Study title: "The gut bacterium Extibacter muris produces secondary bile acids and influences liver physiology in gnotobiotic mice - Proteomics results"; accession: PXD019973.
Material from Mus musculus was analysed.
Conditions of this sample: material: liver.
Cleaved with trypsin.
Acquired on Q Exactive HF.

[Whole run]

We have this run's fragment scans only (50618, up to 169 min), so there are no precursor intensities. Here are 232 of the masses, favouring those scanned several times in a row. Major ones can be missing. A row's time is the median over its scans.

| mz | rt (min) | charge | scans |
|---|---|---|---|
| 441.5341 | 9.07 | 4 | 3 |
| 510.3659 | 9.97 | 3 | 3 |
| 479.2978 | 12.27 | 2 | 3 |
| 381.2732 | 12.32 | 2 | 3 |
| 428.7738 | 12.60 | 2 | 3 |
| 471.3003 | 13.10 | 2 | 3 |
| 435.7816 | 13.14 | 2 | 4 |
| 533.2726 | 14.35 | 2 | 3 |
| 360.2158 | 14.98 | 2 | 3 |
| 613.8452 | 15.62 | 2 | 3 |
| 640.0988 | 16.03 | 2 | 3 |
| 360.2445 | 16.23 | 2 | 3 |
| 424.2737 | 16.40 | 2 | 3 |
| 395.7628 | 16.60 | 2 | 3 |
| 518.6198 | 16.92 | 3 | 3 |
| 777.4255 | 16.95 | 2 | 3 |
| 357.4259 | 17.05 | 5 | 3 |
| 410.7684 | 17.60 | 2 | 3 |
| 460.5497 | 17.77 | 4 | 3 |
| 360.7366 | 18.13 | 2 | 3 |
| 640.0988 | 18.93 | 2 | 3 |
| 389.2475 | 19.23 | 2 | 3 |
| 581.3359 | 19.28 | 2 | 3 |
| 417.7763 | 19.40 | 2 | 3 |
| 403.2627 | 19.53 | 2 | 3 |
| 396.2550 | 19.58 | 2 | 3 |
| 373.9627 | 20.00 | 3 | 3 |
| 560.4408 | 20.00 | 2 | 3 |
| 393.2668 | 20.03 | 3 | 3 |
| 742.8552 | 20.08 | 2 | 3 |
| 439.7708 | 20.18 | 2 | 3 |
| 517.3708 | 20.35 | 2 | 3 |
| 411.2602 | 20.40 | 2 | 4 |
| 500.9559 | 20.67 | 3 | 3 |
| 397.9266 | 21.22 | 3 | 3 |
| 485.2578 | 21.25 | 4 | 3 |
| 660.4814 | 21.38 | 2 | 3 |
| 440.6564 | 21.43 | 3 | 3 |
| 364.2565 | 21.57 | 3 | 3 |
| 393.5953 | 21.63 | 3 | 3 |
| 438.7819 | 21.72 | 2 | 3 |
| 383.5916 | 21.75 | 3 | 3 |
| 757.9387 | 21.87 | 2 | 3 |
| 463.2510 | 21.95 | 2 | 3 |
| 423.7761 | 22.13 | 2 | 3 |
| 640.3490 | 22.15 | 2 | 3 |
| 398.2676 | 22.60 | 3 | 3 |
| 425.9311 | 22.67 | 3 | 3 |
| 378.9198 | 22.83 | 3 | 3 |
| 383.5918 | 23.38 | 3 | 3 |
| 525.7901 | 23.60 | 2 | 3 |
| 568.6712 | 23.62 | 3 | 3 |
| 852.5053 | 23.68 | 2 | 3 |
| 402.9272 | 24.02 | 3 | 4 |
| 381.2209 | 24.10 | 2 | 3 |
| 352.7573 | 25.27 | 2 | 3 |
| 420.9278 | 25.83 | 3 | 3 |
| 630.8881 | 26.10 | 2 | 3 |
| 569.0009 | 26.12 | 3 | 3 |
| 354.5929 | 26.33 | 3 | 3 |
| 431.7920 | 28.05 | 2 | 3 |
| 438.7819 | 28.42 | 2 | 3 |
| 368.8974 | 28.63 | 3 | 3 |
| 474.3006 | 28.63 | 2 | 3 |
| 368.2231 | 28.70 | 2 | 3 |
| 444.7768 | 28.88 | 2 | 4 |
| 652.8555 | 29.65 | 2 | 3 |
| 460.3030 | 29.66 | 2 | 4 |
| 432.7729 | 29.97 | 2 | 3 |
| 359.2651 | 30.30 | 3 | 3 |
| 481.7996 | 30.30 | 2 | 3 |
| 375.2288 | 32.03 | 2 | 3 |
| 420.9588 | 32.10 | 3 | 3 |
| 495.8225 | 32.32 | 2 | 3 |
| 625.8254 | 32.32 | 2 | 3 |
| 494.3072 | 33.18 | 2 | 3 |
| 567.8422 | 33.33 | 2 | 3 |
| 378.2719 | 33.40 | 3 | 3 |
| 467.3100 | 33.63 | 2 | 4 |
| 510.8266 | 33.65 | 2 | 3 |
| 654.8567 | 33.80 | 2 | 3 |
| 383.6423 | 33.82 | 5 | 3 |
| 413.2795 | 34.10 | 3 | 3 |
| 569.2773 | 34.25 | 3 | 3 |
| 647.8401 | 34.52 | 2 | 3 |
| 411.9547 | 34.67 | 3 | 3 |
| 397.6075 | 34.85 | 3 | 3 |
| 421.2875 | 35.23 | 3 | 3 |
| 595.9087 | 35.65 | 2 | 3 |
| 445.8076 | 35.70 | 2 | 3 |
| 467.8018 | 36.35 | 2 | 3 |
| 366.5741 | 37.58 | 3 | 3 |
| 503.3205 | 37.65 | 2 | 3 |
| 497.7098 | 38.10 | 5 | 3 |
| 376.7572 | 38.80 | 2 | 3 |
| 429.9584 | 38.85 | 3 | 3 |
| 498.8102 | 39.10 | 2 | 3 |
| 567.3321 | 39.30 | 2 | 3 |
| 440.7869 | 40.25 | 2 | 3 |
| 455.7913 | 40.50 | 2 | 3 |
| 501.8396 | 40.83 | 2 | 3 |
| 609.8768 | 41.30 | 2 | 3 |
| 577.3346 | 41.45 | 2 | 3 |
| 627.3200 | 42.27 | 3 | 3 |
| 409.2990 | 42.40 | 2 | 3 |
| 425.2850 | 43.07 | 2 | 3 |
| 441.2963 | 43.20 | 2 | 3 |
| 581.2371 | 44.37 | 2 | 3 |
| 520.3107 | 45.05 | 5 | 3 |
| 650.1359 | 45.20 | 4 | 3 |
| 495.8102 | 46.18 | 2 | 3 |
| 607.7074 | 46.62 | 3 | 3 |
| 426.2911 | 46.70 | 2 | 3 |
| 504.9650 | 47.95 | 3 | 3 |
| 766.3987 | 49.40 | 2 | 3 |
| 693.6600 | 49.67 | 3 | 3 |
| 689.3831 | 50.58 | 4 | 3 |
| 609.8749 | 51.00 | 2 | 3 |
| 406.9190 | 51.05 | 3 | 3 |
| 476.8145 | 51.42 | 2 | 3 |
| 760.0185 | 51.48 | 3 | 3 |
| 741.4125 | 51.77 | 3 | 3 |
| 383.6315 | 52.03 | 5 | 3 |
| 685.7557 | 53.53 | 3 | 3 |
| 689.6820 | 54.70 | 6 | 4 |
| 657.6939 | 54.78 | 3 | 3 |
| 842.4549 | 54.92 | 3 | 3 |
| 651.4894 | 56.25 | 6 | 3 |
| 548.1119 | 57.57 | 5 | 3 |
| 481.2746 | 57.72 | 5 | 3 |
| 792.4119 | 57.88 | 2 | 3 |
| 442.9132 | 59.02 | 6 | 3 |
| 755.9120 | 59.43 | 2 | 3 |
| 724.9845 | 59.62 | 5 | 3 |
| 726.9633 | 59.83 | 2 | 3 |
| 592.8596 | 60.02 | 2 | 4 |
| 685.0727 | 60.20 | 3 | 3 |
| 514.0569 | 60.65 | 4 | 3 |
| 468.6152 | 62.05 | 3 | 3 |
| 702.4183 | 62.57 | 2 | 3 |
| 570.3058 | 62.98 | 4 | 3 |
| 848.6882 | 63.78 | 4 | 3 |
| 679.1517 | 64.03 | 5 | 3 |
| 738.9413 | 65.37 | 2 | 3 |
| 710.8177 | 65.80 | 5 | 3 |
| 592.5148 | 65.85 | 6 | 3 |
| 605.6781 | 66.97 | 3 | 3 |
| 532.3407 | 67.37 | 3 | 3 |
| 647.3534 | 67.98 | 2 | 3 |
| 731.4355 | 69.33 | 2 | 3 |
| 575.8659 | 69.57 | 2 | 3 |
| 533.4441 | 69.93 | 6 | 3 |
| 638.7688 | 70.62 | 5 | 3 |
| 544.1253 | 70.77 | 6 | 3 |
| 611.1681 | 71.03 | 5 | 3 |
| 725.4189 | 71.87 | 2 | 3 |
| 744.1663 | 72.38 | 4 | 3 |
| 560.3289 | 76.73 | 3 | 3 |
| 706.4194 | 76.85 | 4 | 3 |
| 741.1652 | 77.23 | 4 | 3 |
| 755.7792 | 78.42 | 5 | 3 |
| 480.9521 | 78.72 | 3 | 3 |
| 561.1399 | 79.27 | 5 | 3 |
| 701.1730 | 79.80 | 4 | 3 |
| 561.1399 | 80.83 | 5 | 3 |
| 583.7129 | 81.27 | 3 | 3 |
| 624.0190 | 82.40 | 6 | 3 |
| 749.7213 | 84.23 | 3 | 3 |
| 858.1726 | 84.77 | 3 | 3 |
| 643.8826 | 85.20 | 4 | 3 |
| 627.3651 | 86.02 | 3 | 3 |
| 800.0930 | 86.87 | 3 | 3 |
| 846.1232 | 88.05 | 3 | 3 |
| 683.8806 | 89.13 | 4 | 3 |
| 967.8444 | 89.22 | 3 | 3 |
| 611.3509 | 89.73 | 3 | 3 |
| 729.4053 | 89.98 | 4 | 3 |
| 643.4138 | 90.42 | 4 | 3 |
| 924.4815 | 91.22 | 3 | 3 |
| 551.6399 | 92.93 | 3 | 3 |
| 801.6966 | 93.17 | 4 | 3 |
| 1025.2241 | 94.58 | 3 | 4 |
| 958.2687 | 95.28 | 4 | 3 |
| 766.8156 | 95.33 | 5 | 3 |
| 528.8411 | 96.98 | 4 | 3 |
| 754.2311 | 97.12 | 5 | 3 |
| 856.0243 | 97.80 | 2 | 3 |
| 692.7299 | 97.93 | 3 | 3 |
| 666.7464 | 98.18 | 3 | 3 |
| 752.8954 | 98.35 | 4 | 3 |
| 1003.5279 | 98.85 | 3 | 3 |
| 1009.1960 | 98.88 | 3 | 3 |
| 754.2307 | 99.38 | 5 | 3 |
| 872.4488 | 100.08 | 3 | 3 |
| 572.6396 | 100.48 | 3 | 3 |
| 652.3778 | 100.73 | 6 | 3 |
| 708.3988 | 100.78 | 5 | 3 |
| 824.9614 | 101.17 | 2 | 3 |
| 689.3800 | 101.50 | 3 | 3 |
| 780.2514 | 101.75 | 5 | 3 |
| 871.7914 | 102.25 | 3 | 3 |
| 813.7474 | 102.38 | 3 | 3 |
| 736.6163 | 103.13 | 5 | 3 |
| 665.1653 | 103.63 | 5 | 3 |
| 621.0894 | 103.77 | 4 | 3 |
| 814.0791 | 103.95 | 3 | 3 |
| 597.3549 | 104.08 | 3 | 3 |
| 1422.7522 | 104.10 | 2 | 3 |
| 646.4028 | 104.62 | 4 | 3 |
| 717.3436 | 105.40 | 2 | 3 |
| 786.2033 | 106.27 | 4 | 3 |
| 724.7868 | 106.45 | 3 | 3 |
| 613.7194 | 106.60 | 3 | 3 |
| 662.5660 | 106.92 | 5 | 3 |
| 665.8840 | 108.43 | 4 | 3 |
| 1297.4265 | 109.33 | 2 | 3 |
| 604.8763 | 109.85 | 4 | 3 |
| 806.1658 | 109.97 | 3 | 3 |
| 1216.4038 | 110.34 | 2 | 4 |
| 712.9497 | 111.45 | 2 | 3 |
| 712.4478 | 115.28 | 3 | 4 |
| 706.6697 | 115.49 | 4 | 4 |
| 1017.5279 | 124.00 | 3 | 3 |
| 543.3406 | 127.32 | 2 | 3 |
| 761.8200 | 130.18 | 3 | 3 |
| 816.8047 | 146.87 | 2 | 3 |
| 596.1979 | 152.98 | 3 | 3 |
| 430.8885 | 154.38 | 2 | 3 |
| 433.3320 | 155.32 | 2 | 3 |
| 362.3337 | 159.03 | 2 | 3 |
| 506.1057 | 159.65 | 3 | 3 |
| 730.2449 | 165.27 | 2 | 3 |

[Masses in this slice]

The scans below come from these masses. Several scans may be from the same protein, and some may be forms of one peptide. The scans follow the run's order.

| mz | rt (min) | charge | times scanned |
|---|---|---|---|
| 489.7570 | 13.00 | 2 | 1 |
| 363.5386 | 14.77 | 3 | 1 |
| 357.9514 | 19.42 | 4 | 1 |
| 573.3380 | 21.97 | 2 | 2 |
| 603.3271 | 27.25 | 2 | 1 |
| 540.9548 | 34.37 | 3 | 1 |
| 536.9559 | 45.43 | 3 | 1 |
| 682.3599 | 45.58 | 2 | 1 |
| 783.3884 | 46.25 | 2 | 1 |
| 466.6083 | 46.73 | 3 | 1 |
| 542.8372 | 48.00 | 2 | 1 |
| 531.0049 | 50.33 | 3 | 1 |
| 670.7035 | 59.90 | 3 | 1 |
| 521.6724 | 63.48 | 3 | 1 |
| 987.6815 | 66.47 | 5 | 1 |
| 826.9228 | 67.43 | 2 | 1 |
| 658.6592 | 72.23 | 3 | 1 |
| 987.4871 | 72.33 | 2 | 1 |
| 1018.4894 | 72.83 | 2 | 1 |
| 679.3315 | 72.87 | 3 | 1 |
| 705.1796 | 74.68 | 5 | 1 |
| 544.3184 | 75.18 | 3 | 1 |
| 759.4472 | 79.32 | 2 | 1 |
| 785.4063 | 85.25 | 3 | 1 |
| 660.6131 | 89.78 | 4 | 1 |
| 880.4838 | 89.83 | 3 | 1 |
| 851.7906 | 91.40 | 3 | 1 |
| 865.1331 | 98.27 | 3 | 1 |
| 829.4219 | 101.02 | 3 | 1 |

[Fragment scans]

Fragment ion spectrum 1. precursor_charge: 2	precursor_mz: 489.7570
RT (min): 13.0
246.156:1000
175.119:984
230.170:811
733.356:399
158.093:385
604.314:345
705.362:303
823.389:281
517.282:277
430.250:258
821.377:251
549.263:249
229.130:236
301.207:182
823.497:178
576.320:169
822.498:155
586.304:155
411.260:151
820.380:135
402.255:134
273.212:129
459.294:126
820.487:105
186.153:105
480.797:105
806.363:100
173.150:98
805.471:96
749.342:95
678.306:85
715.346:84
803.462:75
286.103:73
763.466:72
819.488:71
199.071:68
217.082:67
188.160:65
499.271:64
What each peak is:
* 175.12 = y1
* 246.16 = y2
* 549.26 = y5
* 678.31 = y6
* 301.21 = b1
* 430.25 = b2
* 517.28 = b3
* 604.31 = b4
* 733.36 = b5
* 158.09 = y1-17
* 229.13 = y2-17
* 499.27 = b3-18
* 586.30 = b4-18
* 715.35 = b5-18
* 273.21 = a1
* 402.26 = a2
* 576.32 = a4
* 705.36 = a5
* 199.07 = internal-ES-18
* 217.08 = internal-ES
* 230.17 = cleaved tag
Best match: [+229.1629]-AESSEAR (prob. 99%)

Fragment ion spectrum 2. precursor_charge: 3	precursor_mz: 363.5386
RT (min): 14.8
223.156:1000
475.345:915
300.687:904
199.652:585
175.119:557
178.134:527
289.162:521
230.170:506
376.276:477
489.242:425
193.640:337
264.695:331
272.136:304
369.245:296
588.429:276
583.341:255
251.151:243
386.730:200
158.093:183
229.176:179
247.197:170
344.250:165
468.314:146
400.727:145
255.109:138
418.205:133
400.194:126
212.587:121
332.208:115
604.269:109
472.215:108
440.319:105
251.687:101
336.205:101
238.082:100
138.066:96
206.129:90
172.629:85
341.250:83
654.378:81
What each peak is:
* 175.12 = y1
* 289.16 = y2
* 418.21 = y3
* 489.24 = y4
* 604.27 = y5
* 193.64 = b1(2+)
* 300.69 = b3(2+)
* 336.21 = b4(2+)
* 400.73 = b5(2+)
* 158.09 = y1-17
* 272.14 = y2-17
* 400.19 = y3-18
* 472.22 = y4-17
* 468.31 = b2-17
* 583.34 = b3-17
* 654.38 = b4-17
* 230.17 = cleaved tag
Best match: [+229.1629]-RVDAENR (prob. 99%)

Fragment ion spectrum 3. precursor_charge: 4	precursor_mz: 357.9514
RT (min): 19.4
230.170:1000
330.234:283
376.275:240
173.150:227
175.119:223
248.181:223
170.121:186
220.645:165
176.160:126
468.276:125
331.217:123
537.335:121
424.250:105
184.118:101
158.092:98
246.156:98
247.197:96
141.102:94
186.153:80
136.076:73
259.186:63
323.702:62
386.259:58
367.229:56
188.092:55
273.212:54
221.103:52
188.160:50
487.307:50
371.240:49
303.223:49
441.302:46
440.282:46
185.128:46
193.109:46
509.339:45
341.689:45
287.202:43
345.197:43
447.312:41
What each peak is:
* 175.12 = y1
* 246.16 = y2
* 367.23 = b1
* 184.12 = b1(2+)
* 424.25 = b2
* 537.34 = b3
* 158.09 = y1-17
* 509.34 = a3
* 230.17 = cleaved tag
Best match: [+229.1629]-HGIHMQHIAR (prob. 99%)

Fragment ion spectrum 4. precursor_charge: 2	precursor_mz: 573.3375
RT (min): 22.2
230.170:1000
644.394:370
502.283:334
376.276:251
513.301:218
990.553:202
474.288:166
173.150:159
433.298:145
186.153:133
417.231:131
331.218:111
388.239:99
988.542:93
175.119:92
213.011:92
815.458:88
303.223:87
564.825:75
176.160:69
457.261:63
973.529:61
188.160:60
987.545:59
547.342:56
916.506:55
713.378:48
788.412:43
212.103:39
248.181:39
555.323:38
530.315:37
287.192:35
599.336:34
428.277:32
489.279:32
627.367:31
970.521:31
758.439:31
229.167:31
What each peak is:
* 376.28 = y1
* 433.30 = y2
* 547.34 = y3
* 644.39 = y4
* 758.44 = y5
* 815.46 = y6
* 331.22 = b1
* 388.24 = b2
* 502.28 = b3
* 599.34 = b4
* 713.38 = b5
* 530.32 = y3-17
* 627.37 = y4-17
* 303.22 = a1
* 474.29 = a3
* 564.83 = precursor-17(2+)
* 212.10 = internal-NP
* 230.17 = cleaved tag
Best match: [+229.1629]-TGNPNGK[+229.1629] (prob. 99%)

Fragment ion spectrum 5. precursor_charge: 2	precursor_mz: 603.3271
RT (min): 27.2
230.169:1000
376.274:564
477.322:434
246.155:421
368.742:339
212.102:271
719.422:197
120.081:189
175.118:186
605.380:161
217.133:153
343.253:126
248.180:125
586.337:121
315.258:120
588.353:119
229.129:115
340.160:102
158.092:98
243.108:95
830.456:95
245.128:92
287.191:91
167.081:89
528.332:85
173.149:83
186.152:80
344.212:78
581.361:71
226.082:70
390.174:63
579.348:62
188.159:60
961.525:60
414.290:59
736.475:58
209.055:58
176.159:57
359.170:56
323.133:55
What each peak is:
* 376.27 = y1
* 477.32 = y2
* 605.38 = y3
* 719.42 = y4
* 961.53 = y6
* 245.13 = b2
* 359.17 = b3
* 588.35 = y3-17
* 830.46 = y5-17
* 217.13 = a2
* 340.16 = internal-PNQ
* 120.08 = imm(F)
* 230.17 = cleaved tag
Best match: FPNQNQTK[+229.1629] (prob. 99%)

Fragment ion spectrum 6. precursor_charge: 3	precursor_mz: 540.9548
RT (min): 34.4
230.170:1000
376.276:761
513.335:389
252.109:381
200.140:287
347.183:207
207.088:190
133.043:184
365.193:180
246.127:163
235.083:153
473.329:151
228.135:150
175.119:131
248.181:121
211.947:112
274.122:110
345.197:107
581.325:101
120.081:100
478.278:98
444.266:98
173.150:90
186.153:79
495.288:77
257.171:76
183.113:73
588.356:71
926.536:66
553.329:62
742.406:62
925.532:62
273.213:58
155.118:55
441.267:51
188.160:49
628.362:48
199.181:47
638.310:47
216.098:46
What each peak is:
* 376.28 = y1
* 513.34 = y2
* 257.17 = y2(2+)
* 628.36 = y3
* 742.41 = y4
* 252.11 = b2
* 365.19 = b3
* 478.28 = b4
* 638.31 = b5
* 235.08 = b2-17
* 347.18 = b3-18
* 133.04 = imm(C(cam))
* 230.17 = cleaved tag
Best match: HNIIC[+57.0215]LQNDHK[+229.1629] (prob. 99%)

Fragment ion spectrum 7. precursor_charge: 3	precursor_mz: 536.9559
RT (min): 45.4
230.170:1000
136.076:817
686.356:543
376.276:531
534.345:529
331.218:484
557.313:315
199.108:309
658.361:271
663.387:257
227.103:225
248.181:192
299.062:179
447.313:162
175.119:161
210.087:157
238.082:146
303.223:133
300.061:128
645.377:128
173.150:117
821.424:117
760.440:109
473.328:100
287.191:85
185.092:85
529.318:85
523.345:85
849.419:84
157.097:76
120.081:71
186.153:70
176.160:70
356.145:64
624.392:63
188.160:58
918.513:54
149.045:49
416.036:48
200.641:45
What each peak is:
* 376.28 = y1
* 447.31 = y2
* 534.35 = y3
* 663.39 = y4
* 760.44 = y5
* 331.22 = b1
* 557.31 = b3
* 686.36 = b4
* 849.42 = b5
* 645.38 = y4-18
* 303.22 = a1
* 529.32 = a3
* 658.36 = a4
* 821.42 = a5
* 199.11 = internal-PE-28
* 227.10 = internal-PE
* 356.15 = internal-PEE
* 136.08 = imm(Y)
* 230.17 = cleaved tag
Best match: [+229.1629]-TPEEYPESAK[+229.1629] (prob. 99%)

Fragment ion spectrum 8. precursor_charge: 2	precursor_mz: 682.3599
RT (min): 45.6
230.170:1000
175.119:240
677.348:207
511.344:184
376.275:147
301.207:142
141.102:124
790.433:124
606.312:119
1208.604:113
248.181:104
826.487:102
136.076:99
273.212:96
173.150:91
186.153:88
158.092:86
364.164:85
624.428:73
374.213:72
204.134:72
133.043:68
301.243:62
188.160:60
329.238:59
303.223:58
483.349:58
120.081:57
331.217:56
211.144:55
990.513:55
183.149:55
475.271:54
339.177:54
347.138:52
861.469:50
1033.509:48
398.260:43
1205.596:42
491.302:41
What each peak is:
* 175.12 = y1
* 374.21 = y3
* 1033.51 = y10
* 331.22 = b1
* 475.27 = b3
* 606.31 = b4
* 677.35 = b5
* 790.43 = b6
* 861.47 = b7
* 990.51 = b8
* 158.09 = y1-17
* 303.22 = a1
* 347.14 = internal-SGMA
* 230.17 = cleaved tag
Best match: [+229.1629]-TSGMALAEQAR (prob. 99%)

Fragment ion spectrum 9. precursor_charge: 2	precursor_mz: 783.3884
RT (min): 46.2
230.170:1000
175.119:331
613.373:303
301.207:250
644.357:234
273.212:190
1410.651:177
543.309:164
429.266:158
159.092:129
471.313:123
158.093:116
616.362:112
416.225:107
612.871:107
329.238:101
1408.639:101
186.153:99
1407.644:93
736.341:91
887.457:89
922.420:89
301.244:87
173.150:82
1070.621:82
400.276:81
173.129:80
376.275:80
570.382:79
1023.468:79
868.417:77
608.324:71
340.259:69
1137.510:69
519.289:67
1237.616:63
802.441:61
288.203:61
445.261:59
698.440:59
What each peak is:
* 175.12 = y1
* 288.20 = y2
* 519.29 = y5
* 736.34 = y7
* 922.42 = y8
* 1023.47 = y9
* 1137.51 = y10
* 301.21 = b1
* 429.27 = b2
* 543.31 = b3
* 644.36 = b4
* 887.46 = b6
* 158.09 = y1-17
* 273.21 = a1
* 616.36 = a4
* 159.09 = imm(W)
* 230.17 = cleaved tag
Best match: [+229.1629]-AQNTWGC[+57.0215]GSSLR (prob. 99%)
Further peaks fit a co-eluting peptide: [+229.1629]-VAAVQPPEEGPSR (2+), giving b2 400.28, y4 416.23, b3 471.31, b4 570.38, b5 698.44, y8 868.42, y12 1237.62

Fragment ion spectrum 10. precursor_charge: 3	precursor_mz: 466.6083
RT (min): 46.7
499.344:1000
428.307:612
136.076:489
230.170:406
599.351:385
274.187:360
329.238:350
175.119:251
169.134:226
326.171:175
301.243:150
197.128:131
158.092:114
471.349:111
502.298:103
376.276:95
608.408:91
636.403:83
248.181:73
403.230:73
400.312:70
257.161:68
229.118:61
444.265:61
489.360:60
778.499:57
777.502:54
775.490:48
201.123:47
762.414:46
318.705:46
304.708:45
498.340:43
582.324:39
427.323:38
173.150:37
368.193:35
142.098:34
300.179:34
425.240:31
What each peak is:
* 175.12 = y1
* 274.19 = y2
* 403.23 = y3
* 502.30 = y4
* 599.35 = y5
* 300.18 = y5(2+)
* 762.41 = y6
* 329.24 = b1
* 428.31 = b2
* 499.34 = b3
* 636.40 = b4
* 318.71 = b4(2+)
* 158.09 = y1-17
* 257.16 = y2-17
* 582.32 = y5-17
* 301.24 = a1
* 400.31 = a2
* 471.35 = a3
* 608.41 = a4
* 169.13 = internal-PV-28
* 197.13 = internal-PV
* 201.12 = internal-VE-28
* 229.12 = internal-VE
* 326.17 = internal-PVE
* 425.24 = internal-PVEV
* 136.08 = imm(Y)
* 230.17 = cleaved tag
Best match: [+229.1629]-VVAHYPVEVR (prob. 99%)

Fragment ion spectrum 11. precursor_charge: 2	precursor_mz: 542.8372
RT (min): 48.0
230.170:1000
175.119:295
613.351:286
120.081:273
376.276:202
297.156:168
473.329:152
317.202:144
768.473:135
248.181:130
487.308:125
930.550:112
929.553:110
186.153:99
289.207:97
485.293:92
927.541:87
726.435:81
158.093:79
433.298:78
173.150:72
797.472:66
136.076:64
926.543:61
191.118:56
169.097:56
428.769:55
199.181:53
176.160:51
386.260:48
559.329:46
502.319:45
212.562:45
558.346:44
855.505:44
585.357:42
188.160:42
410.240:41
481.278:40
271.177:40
What each peak is:
* 175.12 = y1
* 768.47 = y7
* 317.20 = b1
* 485.29 = b3
* 613.35 = b4
* 726.44 = b5
* 797.47 = b6
* 158.09 = y1-17
* 271.18 = y2-17
* 289.21 = a1
* 386.26 = a2
* 585.36 = a4
* 297.16 = internal-PAQ
* 410.24 = internal-PAQI
* 481.28 = internal-PAQIA
* 230.17 = cleaved tag
Best match: [+229.1629]-SPAQIALR (prob. 99%)

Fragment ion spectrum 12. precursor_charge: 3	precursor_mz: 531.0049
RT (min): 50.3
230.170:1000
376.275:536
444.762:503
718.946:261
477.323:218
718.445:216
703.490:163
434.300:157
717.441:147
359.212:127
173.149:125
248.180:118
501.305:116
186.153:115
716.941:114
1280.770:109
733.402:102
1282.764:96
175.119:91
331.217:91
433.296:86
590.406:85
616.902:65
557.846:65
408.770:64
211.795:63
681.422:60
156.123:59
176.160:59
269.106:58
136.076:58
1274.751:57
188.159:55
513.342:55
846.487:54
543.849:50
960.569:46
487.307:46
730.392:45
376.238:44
What each peak is:
* 376.28 = y1
* 477.32 = y2
* 590.41 = y3
* 703.49 = y4
* 616.90 = y7(2+)
* 359.21 = b1
* 444.76 = b4(2+)
* 501.31 = b5(2+)
* 557.85 = b6(2+)
* 331.22 = a1
* 230.17 = cleaved tag
Best match: [+229.1629]-EGK[+229.1629]DLITK[+229.1629] (prob. 99%)

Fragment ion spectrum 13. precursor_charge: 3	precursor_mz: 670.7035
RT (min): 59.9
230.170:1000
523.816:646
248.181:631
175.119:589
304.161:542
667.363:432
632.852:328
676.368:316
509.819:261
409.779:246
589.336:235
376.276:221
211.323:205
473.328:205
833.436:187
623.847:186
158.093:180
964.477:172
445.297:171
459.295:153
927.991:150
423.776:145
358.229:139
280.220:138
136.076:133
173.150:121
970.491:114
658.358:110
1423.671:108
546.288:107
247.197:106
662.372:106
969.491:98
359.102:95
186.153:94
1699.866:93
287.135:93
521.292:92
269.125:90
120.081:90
What each peak is:
* 175.12 = y1
* 304.16 = y2
* 546.29 = y4
* 833.44 = y7
* 964.48 = y8
* 1423.67 = y13
* 423.78 = b4(2+)
* 459.30 = b5(2+)
* 523.82 = b6(2+)
* 589.34 = b7(2+)
* 632.85 = b8(2+)
* 676.37 = b9(2+)
* 158.09 = y1-17
* 287.14 = y2-17
* 623.85 = b8-18(2+)
* 667.36 = b9-18(2+)
* 230.17 = cleaved tag
Best match: [+229.1629]-K[+229.1629]TGTAEMSSILEER (prob. 99%)

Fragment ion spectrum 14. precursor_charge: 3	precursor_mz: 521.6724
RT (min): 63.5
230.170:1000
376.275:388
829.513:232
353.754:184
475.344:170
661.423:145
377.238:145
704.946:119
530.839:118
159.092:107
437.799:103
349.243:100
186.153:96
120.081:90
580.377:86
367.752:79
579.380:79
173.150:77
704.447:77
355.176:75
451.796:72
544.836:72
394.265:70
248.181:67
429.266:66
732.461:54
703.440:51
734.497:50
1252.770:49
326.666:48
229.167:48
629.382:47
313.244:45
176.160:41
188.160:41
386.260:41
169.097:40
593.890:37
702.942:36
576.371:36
What each peak is:
* 376.28 = y1
* 475.34 = y2
* 661.42 = y3
* 732.46 = y4
* 829.51 = y5
* 593.89 = y6(2+)
* 377.24 = b1
* 734.50 = b2
* 367.75 = b2(2+)
* 451.80 = b4(2+)
* 544.84 = b5(2+)
* 349.24 = a1
* 355.18 = internal-PAW
* 120.08 = imm(F)
* 159.09 = imm(W)
* 230.17 = cleaved tag
Best match: [+229.1629]-FK[+229.1629]PAWVK[+229.1629] (prob. 99%)

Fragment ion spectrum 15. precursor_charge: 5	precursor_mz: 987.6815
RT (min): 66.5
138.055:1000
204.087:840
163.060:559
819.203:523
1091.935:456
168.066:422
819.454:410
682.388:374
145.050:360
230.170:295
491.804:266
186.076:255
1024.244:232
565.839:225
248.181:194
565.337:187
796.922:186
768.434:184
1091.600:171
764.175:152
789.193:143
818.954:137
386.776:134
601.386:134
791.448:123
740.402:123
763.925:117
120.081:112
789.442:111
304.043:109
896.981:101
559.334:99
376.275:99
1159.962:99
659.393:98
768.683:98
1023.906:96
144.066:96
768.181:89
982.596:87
What each peak is:
* 376.28 = y1
* 601.39 = y3
* 982.60 = y6
* 491.80 = y6(2+)
* 565.34 = y7(2+)
* 682.39 = y9(2+)
* 796.92 = y11(2+)
* 896.98 = y13(2+)
* 138.06 = HexNAc fragment oxonium
* 144.07 = HexNAc fragment oxonium
* 168.07 = HexNAc-2H2O oxonium
* 186.08 = HexNAc-H2O oxonium
* 204.09 = HexNAc oxonium
* 768.18 = Y0(4+)
* 818.95 = Y1(4+)
* 1023.91 = Y0(3+)
* 1091.60 = Y1(3+)
* 120.08 = imm(F)
* 230.17 = cleaved tag
* 565.84 = y7(2+) M+1
* 768.43 = Y0(4+) M+1
* 768.68 = Y0(4+) M+2
* 1024.24 = Y0(3+) M+1
* 1091.94 = Y1(3+) M+1
Best match: [+229.1629]-K[+229.1629]NVNISYTVNDSFFPQRPQK[+229.1629] with an N-glycan of about 1865 Da, composition not settled (prob. 90%)

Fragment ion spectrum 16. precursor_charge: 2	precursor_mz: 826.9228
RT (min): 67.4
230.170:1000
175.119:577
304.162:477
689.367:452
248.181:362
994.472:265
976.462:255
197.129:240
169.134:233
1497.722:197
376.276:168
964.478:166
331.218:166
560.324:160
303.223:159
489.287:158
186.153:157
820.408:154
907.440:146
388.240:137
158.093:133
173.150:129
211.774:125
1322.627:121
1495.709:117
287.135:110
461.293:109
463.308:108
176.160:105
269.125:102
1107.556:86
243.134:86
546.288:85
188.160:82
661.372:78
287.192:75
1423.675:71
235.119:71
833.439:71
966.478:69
Compared with scan 13, this peptide measures about 357.26 Da lighter. The peaks in common include scan 13's y1, y2, y4, y7 and y8.
What each peak is:
* 175.12 = y1
* 304.16 = y2
* 546.29 = y4
* 833.44 = y7
* 964.48 = y8
* 1322.63 = y12
* 331.22 = b1
* 388.24 = b2
* 489.29 = b3
* 560.32 = b4
* 689.37 = b5
* 820.41 = b6
* 907.44 = b7
* 994.47 = b8
* 1107.56 = b9
* 158.09 = y1-17
* 287.14 = y2-17
* 976.46 = b8-18
* 303.22 = a1
* 461.29 = a3
* 661.37 = a5
* 966.48 = a8
* 243.13 = internal-LE
* 230.17 = cleaved tag
Best match: [+229.1629]-TGTAEMSSILEER (prob. 99%)

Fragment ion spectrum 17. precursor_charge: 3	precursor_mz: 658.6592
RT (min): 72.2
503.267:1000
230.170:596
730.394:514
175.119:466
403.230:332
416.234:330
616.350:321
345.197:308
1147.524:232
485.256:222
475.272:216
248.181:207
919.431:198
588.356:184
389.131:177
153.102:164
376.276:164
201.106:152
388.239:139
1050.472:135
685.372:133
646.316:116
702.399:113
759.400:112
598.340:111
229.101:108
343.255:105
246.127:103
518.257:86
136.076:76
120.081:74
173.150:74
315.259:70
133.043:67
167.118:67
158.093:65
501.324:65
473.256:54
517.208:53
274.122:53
What each peak is:
* 175.12 = y1
* 403.23 = y3
* 518.26 = y4
* 646.32 = y5
* 759.40 = y6
* 919.43 = y7
* 1050.47 = y8
* 1147.52 = y9
* 345.20 = b1
* 416.23 = b2
* 503.27 = b3
* 616.35 = b4
* 730.39 = b5
* 158.09 = y1-17
* 485.26 = b3-18
* 598.34 = b4-18
* 388.24 = a2
* 475.27 = a3
* 588.36 = a4
* 702.40 = a5
* 201.11 = internal-PM-28
* 229.10 = internal-PM
* 246.13 = internal-C[+57.0215]L-28
* 274.12 = internal-C[+57.0215]L
* 389.13 = internal-PMC[+57.0215]
* 517.21 = internal-C[+57.0215]LQD
* 133.04 = imm(C(cam))
* 230.17 = cleaved tag
Best match: [+229.1629]-DASINPPMC[+57.0215]LQDVER (prob. 99%)

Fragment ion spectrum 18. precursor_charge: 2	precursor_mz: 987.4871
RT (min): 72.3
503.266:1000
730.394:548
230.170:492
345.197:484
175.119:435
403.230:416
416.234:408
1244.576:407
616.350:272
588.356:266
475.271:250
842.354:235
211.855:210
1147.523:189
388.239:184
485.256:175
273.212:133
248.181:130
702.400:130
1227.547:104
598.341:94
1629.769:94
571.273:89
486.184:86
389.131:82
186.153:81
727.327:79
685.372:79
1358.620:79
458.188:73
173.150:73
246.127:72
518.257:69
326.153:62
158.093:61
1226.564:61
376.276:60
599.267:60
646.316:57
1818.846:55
Same neutral mass as scan 17, at another charge and at about the same time. Shared peaks include that scan's b3, b4, b5, y1, y3, y4, y5 and y9.
What each peak is:
* 175.12 = y1
* 403.23 = y3
* 518.26 = y4
* 646.32 = y5
* 1147.52 = y9
* 1244.58 = y10
* 1358.62 = y11
* 1629.77 = y14
* 345.20 = b1
* 416.23 = b2
* 503.27 = b3
* 616.35 = b4
* 730.39 = b5
* 158.09 = y1-17
* 1226.56 = y10-18
* 1227.55 = y10-17
* 485.26 = b3-18
* 598.34 = b4-18
* 388.24 = a2
* 475.27 = a3
* 588.36 = a4
* 702.40 = a5
* 326.15 = internal-PPM
* 389.13 = internal-PMC[+57.0215]
* 486.18 = internal-PPMC[+57.0215]
* 599.27 = internal-PPMC[+57.0215]L
* 727.33 = internal-PPMC[+57.0215]LQ
* 230.17 = cleaved tag
Best match: [+229.1629]-DASINPPMC[+57.0215]LQDVER (prob. 99%)

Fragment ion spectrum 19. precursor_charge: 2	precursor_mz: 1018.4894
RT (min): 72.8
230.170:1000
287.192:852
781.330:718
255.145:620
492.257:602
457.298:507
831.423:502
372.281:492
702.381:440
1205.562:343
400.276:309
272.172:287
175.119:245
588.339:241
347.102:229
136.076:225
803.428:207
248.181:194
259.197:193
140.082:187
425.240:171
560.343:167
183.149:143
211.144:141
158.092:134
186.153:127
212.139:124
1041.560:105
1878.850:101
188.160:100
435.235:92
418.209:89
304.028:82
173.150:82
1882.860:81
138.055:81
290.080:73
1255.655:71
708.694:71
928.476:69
What each peak is:
* 175.12 = y1
* 272.17 = y2
* 435.24 = y3
* 492.26 = y4
* 781.33 = y6
* 1205.56 = y10
* 287.19 = b1
* 400.28 = b2
* 457.30 = b3
* 588.34 = b4
* 702.38 = b5
* 831.42 = b6
* 928.48 = b7
* 1041.56 = b8
* 1255.66 = b10
* 158.09 = y1-17
* 255.15 = y2-17
* 418.21 = y3-17
* 259.20 = a1
* 372.28 = a2
* 560.34 = a4
* 803.43 = a6
* 183.15 = internal-PL-28
* 211.14 = internal-PL
* 290.08 = internal-C[+57.0215]E
* 347.10 = internal-C[+57.0215]EG
* 425.24 = internal-PLVD
* 136.08 = imm(Y)
* 230.17 = cleaved tag
Best match: [+229.1629]-GIGMNEPLVDC[+57.0215]EGYPR (prob. 99%)

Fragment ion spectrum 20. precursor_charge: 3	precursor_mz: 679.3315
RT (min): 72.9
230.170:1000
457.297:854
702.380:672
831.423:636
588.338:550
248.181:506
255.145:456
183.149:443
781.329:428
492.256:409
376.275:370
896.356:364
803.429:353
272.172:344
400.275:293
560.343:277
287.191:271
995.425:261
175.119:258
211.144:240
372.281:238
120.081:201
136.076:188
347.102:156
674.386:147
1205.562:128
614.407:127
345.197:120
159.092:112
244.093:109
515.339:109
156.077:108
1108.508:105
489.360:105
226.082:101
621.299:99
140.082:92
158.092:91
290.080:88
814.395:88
Same neutral mass as scan 19, at another charge and at about the same time. Recurring here: that scan's b4, b5, b6, y1, y2, y4, y6 and y10.
What each peak is:
* 175.12 = y1
* 272.17 = y2
* 492.26 = y4
* 621.30 = y5
* 781.33 = y6
* 896.36 = y7
* 995.43 = y8
* 1108.51 = y9
* 1205.56 = y10
* 287.19 = b1
* 400.28 = b2
* 457.30 = b3
* 588.34 = b4
* 702.38 = b5
* 831.42 = b6
* 158.09 = y1-17
* 255.15 = y2-17
* 814.40 = b6-17
* 372.28 = a2
* 560.34 = a4
* 674.39 = a5
* 803.43 = a6
* 183.15 = internal-PL-28
* 211.14 = internal-PL
* 226.08 = internal-NE-18
* 244.09 = internal-NE
* 290.08 = internal-C[+57.0215]E
* 347.10 = internal-C[+57.0215]EG
* 136.08 = imm(Y)
* 230.17 = cleaved tag
Best match: [+229.1629]-GIGMNEPLVDC[+57.0215]EGYPR (prob. 99%)

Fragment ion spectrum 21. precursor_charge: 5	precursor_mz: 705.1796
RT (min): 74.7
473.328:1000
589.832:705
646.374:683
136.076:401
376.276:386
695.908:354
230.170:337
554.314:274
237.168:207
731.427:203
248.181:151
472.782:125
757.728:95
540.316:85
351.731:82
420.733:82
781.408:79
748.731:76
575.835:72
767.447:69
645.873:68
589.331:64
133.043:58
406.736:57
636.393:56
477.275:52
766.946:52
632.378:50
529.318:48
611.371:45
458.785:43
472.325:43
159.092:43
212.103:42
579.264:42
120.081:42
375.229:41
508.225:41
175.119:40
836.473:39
What each peak is:
* 376.28 = y1
* 473.33 = y2
* 237.17 = y2(2+)
* 636.39 = y3
* 836.47 = y5
* 351.73 = b2(2+)
* 472.78 = b5(2+)
* 554.31 = b6(2+)
* 589.83 = b7(2+)
* 646.37 = b8(2+)
* 695.91 = b9(2+)
* 731.43 = b10(2+)
* 766.95 = b11(2+)
* 757.73 = b19(3+)
* 781.41 = b20(3+)
* 133.04 = imm(C(cam))
* 136.08 = imm(Y)
* 230.17 = cleaved tag
* 767.45 = b11(2+) M+1
Best match: [+229.1629]-K[+229.1629]DGGQYALVAAC[+57.0215]AAGGQGHAMIVEAYPK[+229.1629] via the M+1 peak (prob. 98%)

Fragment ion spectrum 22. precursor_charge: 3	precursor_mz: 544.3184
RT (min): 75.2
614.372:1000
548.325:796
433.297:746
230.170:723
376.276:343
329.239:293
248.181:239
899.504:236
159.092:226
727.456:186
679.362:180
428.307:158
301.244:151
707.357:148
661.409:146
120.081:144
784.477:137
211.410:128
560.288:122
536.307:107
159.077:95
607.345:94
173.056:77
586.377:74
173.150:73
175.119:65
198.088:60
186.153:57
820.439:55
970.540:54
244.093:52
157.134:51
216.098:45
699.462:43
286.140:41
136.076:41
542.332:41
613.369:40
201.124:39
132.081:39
What each peak is:
* 376.28 = y1
* 433.30 = y2
* 548.33 = y3
* 661.41 = y4
* 329.24 = b1
* 428.31 = b2
* 614.37 = b4
* 727.46 = b5
* 784.48 = b6
* 899.50 = b7
* 970.54 = b8
* 301.24 = a1
* 586.38 = a4
* 699.46 = a5
* 173.06 = internal-GN[+0.9840]
* 244.09 = internal-GN[+0.9840]A
* 286.14 = internal-VDA
* 230.17 = cleaved tag
Best match: [+229.1629]-VVDALGN[+0.9840]AIDGK[+229.1629] (prob. 99%)

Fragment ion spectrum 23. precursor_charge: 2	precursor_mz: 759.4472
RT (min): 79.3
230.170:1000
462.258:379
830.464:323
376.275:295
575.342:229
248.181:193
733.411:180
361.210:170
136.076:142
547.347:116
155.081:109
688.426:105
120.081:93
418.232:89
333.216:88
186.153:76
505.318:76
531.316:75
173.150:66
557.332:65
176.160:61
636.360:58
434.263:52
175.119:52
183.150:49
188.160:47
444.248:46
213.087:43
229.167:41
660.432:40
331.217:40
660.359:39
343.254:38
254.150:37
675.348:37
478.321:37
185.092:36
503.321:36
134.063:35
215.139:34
What each peak is:
* 376.28 = y1
* 505.32 = y2
* 636.36 = y3
* 733.41 = y4
* 830.46 = y5
* 361.21 = b1
* 462.26 = b2
* 575.34 = b3
* 688.43 = b4
* 444.25 = b2-18
* 557.33 = b3-18
* 333.22 = a1
* 434.26 = a2
* 547.35 = a3
* 660.43 = a4
* 215.14 = internal-TI
* 230.17 = cleaved tag
Best match: [+229.1629]-MTILPPMEK[+229.1629] (prob. 99%)

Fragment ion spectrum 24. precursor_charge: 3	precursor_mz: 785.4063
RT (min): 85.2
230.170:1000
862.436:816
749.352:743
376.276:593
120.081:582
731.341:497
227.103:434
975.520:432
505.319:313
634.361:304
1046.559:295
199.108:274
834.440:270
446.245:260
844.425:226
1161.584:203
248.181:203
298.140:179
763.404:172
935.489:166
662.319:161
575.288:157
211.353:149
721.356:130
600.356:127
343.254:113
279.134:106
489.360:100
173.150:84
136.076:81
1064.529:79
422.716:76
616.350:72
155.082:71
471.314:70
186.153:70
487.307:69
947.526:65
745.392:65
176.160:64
What each peak is:
* 376.28 = y1
* 505.32 = y2
* 634.36 = y3
* 763.40 = y4
* 935.49 = y6
* 1064.53 = y7
* 1161.58 = y8
* 446.25 = b2
* 575.29 = b3
* 662.32 = b4
* 749.35 = b5
* 862.44 = b6
* 975.52 = b7
* 1046.56 = b8
* 487.31 = y2-18
* 616.35 = y3-18
* 745.39 = y4-18
* 731.34 = b5-18
* 844.43 = b6-18
* 721.36 = a5
* 834.44 = a6
* 947.53 = a7
* 199.11 = internal-PE-28
* 227.10 = internal-PE
* 298.14 = internal-PEA
* 120.08 = imm(F)
* 230.17 = cleaved tag
Best match: [+229.1629]-TDESSLLAFPEATEEEK[+229.1629] (prob. 98%)

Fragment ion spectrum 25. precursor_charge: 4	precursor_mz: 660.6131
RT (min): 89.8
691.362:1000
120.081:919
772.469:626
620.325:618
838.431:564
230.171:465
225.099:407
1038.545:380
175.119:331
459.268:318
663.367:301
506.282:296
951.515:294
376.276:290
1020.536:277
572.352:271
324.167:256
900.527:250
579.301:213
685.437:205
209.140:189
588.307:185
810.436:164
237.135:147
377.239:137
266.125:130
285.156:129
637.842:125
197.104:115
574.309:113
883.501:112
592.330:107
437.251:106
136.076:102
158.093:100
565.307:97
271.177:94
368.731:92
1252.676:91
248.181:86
What each peak is:
* 175.12 = y1
* 459.27 = y4
* 572.35 = y5
* 685.44 = y6
* 772.47 = y7
* 900.53 = y8
* 1252.68 = y11
* 377.24 = b1
* 506.28 = b2
* 620.33 = b3
* 691.36 = b4
* 838.43 = b5
* 951.52 = b6
* 1038.55 = b7
* 588.31 = b8(2+)
* 637.84 = b9(2+)
* 158.09 = y1-17
* 271.18 = y2-17
* 883.50 = y8-17
* 1020.54 = b7-18
* 579.30 = b8-18(2+)
* 592.33 = a3
* 663.37 = a4
* 810.44 = a5
* 197.10 = internal-SH-28
* 209.14 = internal-HV-28
* 225.10 = internal-SH
* 237.14 = internal-HV
* 266.13 = internal-QH
* 285.16 = internal-LGN
* 324.17 = internal-SHV
* 437.25 = internal-LSHV
* 120.08 = imm(F)
* 230.17 = cleaved tag
Best match: [+229.1629]-FENAFLSHVISQHQSLLGNIR (prob. 99%)

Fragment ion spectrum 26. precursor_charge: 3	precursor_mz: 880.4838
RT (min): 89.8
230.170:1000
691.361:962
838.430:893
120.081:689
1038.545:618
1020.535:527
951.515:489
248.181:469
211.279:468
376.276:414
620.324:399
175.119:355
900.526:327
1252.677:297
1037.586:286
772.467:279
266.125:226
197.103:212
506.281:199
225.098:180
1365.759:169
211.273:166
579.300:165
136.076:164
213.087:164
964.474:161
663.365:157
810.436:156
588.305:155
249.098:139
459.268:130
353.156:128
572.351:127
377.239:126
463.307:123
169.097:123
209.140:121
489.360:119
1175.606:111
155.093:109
Same neutral mass as scan 25, at another charge and at about the same time. The peaks in common include scan 25's b7, b8(2+), y1, y4, y5, y7, y8 and y11.
What each peak is:
* 175.12 = y1
* 459.27 = y4
* 572.35 = y5
* 772.47 = y7
* 900.53 = y8
* 1037.59 = y9
* 1252.68 = y11
* 1365.76 = y12
* 377.24 = b1
* 506.28 = b2
* 620.32 = b3
* 691.36 = b4
* 838.43 = b5
* 951.52 = b6
* 1038.55 = b7
* 1175.61 = b8
* 588.31 = b8(2+)
* 1020.54 = b7-18
* 579.30 = b8-18(2+)
* 663.37 = a4
* 810.44 = a5
* 197.10 = internal-SH-28
* 225.10 = internal-SH
* 266.13 = internal-QH
* 353.16 = internal-SQH
* 120.08 = imm(F)
* 230.17 = cleaved tag
Best match: [+229.1629]-FENAFLSHVISQHQSLLGNIR (prob. 99%)

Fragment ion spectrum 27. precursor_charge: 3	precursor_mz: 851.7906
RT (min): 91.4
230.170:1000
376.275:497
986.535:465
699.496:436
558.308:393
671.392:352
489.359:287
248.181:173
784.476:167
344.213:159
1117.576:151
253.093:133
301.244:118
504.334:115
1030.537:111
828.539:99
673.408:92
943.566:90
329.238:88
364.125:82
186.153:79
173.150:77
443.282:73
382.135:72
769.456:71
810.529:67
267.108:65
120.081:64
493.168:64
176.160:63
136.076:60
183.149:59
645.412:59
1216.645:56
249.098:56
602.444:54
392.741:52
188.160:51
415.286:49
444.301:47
What each peak is:
* 376.28 = y1
* 489.36 = y2
* 602.44 = y3
* 699.50 = y4
* 828.54 = y5
* 943.57 = y6
* 344.21 = b1
* 443.28 = b2
* 558.31 = b3
* 671.39 = b4
* 784.48 = b5
* 986.54 = b7
* 1117.58 = b8
* 1216.65 = b9
* 810.53 = y5-18
* 415.29 = a2
* 249.10 = internal-EH-18
* 253.09 = internal-HD
* 267.11 = internal-EH
* 364.13 = internal-EHD-18
* 382.14 = internal-EHD
* 230.17 = cleaved tag
Best match: [+229.1629]-NVDLLSDMVQEHDEPILK[+229.1629] (prob. 99%)

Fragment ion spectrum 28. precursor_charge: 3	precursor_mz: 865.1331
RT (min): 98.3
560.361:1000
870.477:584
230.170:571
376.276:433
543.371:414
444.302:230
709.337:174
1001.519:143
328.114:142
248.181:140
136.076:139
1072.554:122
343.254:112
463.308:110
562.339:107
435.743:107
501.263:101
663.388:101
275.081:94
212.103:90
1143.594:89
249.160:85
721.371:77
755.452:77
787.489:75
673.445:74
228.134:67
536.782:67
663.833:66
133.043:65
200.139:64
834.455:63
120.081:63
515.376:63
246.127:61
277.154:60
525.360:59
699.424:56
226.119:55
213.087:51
What each peak is:
* 376.28 = y1
* 463.31 = y2
* 560.36 = y3
* 673.45 = y4
* 787.49 = y5
* 343.25 = b1
* 444.30 = b2
* 543.37 = b3
* 755.45 = b5
* 870.48 = b6
* 1001.52 = b7
* 1072.55 = b8
* 1143.59 = b9
* 525.36 = b3-18
* 515.38 = a3
* 200.14 = internal-LN-28
* 213.09 = internal-PD
* 228.13 = internal-LN
* 249.16 = internal-IY-28
* 275.08 = internal-NC[+57.0215]
* 277.15 = internal-IY
* 328.11 = internal-PDD
* 133.04 = imm(C(cam))
* 136.08 = imm(Y)
* 230.17 = cleaved tag
Best match: [+229.1629]-LTVPDDMAANC[+57.0215]IYLNIPSK[+229.1629] (prob. 99%)

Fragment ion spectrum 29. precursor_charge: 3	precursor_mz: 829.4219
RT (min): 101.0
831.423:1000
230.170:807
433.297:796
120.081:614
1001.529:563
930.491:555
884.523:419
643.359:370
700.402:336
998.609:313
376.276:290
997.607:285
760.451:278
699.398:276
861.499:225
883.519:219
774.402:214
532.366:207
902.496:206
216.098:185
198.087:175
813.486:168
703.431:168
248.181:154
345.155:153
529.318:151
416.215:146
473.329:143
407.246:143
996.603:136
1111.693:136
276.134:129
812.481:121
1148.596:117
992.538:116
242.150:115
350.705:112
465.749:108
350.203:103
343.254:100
What each peak is:
* 376.28 = y1
* 433.30 = y2
* 532.37 = y3
* 703.43 = y5
* 760.45 = y6
* 861.50 = y7
* 992.54 = y8
* 529.32 = b3
* 643.36 = b4
* 774.40 = b5
* 831.42 = b6
* 930.49 = b7
* 1001.53 = b8
* 1148.60 = b9
* 902.50 = a7
* 198.09 = internal-QS-18
* 216.10 = internal-QS
* 276.13 = internal-FQ
* 120.08 = imm(F)
* 230.17 = cleaved tag
Best match: [+229.1629]-GLENMGVAFQSMMTGGNVGK[+229.1629] (prob. 98%)

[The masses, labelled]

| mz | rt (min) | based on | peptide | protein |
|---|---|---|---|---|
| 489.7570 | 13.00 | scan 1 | [+229.1629]-AESSEAR | Psmd9 |
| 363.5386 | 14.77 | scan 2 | [+229.1629]-RVDAENR | Lmna |
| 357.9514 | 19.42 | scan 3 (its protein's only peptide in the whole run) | [+229.1629]-HGIHMQHIAR | Acp1 (rests on one peptide) |
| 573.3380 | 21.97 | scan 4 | [+229.1629]-TGNPNGK[+229.1629] | Ces3a (or a close relative) |
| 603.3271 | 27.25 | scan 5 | FPNQNQTK[+229.1629] | Cox6b1 |
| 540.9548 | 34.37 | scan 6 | HNIIC[+57.0215]LQNDHK[+229.1629] | Psmd9 |
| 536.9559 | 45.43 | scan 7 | [+229.1629]-TPEEYPESAK[+229.1629] | Ddah1 |
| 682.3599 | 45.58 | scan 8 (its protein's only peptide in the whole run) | [+229.1629]-TSGMALAEQAR | Glyctk (rests on one peptide) |
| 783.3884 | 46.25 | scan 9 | [+229.1629]-AQNTWGC[+57.0215]GSSLR | Lmna |
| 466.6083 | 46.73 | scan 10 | [+229.1629]-VVAHYPVEVR | Gulo |
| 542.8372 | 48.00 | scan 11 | [+229.1629]-SPAQIALR | Akr1c19 |
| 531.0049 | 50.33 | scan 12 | [+229.1629]-EGK[+229.1629]DLITK[+229.1629] | Ces3a |
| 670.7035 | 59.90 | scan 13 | [+229.1629]-K[+229.1629]TGTAEMSSILEER | Atp5f1a |
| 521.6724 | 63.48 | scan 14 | [+229.1629]-FK[+229.1629]PAWVK[+229.1629] | Ces3a (or a close relative) |
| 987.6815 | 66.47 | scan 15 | [+229.1629]-K[+229.1629]NVNISYTVNDSFFPQRPQK[+229.1629], glycosylated (about 1865 Da of glycan, composition uncertain) | Ces3a |
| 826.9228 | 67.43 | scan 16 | [+229.1629]-TGTAEMSSILEER | Atp5f1a |
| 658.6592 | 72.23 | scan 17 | [+229.1629]-DASINPPMC[+57.0215]LQDVER | Ces3a |
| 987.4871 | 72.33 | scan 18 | [+229.1629]-DASINPPMC[+57.0215]LQDVER | Ces3a |
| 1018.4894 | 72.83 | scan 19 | [+229.1629]-GIGMNEPLVDC[+57.0215]EGYPR | Psmd9 |
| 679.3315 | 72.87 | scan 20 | [+229.1629]-GIGMNEPLVDC[+57.0215]EGYPR | Psmd9 |
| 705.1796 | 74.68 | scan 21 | [+229.1629]-K[+229.1629]DGGQYALVAAC[+57.0215]AAGGQGHAMIVEAYPK[+229.1629] via the M+1 peak | Hadhb |
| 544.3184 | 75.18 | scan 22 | [+229.1629]-VVDALGN[+0.9840]AIDGK[+229.1629] | Atp5f1a |
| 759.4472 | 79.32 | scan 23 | [+229.1629]-MTILPPMEK[+229.1629] | Gpt |
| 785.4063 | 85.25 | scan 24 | [+229.1629]-TDESSLLAFPEATEEEK[+229.1629] | Ces3a (or a close relative) |
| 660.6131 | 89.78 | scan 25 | [+229.1629]-FENAFLSHVISQHQSLLGNIR | Atp5f1a |
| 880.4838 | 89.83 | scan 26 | [+229.1629]-FENAFLSHVISQHQSLLGNIR | Atp5f1a |
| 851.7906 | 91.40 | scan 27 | [+229.1629]-NVDLLSDMVQEHDEPILK[+229.1629] | Nap1l1 |
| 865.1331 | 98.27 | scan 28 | [+229.1629]-LTVPDDMAANC[+57.0215]IYLNIPSK[+229.1629] | Ddah1 |
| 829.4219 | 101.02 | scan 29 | [+229.1629]-GLENMGVAFQSMMTGGNVGK[+229.1629] | Ptgr2 |

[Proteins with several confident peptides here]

- Scans 1, 6, 19 and 20: 3 peptides of 26S proteasome non-ATPase regulatory subunit 9 (Psmd9, Q9CR00). These scans cover residues 10-16, 49-64 and 77-87 of its 222 residues.
- Scans 2 and 9: 2 peptides of Prelamin-A/C (Lmna, P48678). These scans cover residues 190-196 and 516-527 of its 665 residues.
- Scans 4, 12, 14, 15, 17, 18 and 24: 6 peptides of Carboxylesterase 3A (Ces3a, Q63880). These scans cover residues 92-106, 300-327, 451-457, 474-490 and 506-512 of its 571 residues. 3 of the peptides could also come from a close relative.
- Scans 7 and 28: 2 peptides of N(G),N(G)-dimethylarginine dimethylaminohydrolase 1 (Ddah1, Q9CWS0). These scans cover residues 212-230 and 238-247 of its 285 residues.
- Scans 13, 16, 22, 25 and 26: 4 peptides of ATP synthase F(1) complex subunit alpha, mitochondrial (Atp5f1a, Q03265). These scans cover residues 45-58, 150-161 and 507-527 of its 553 residues.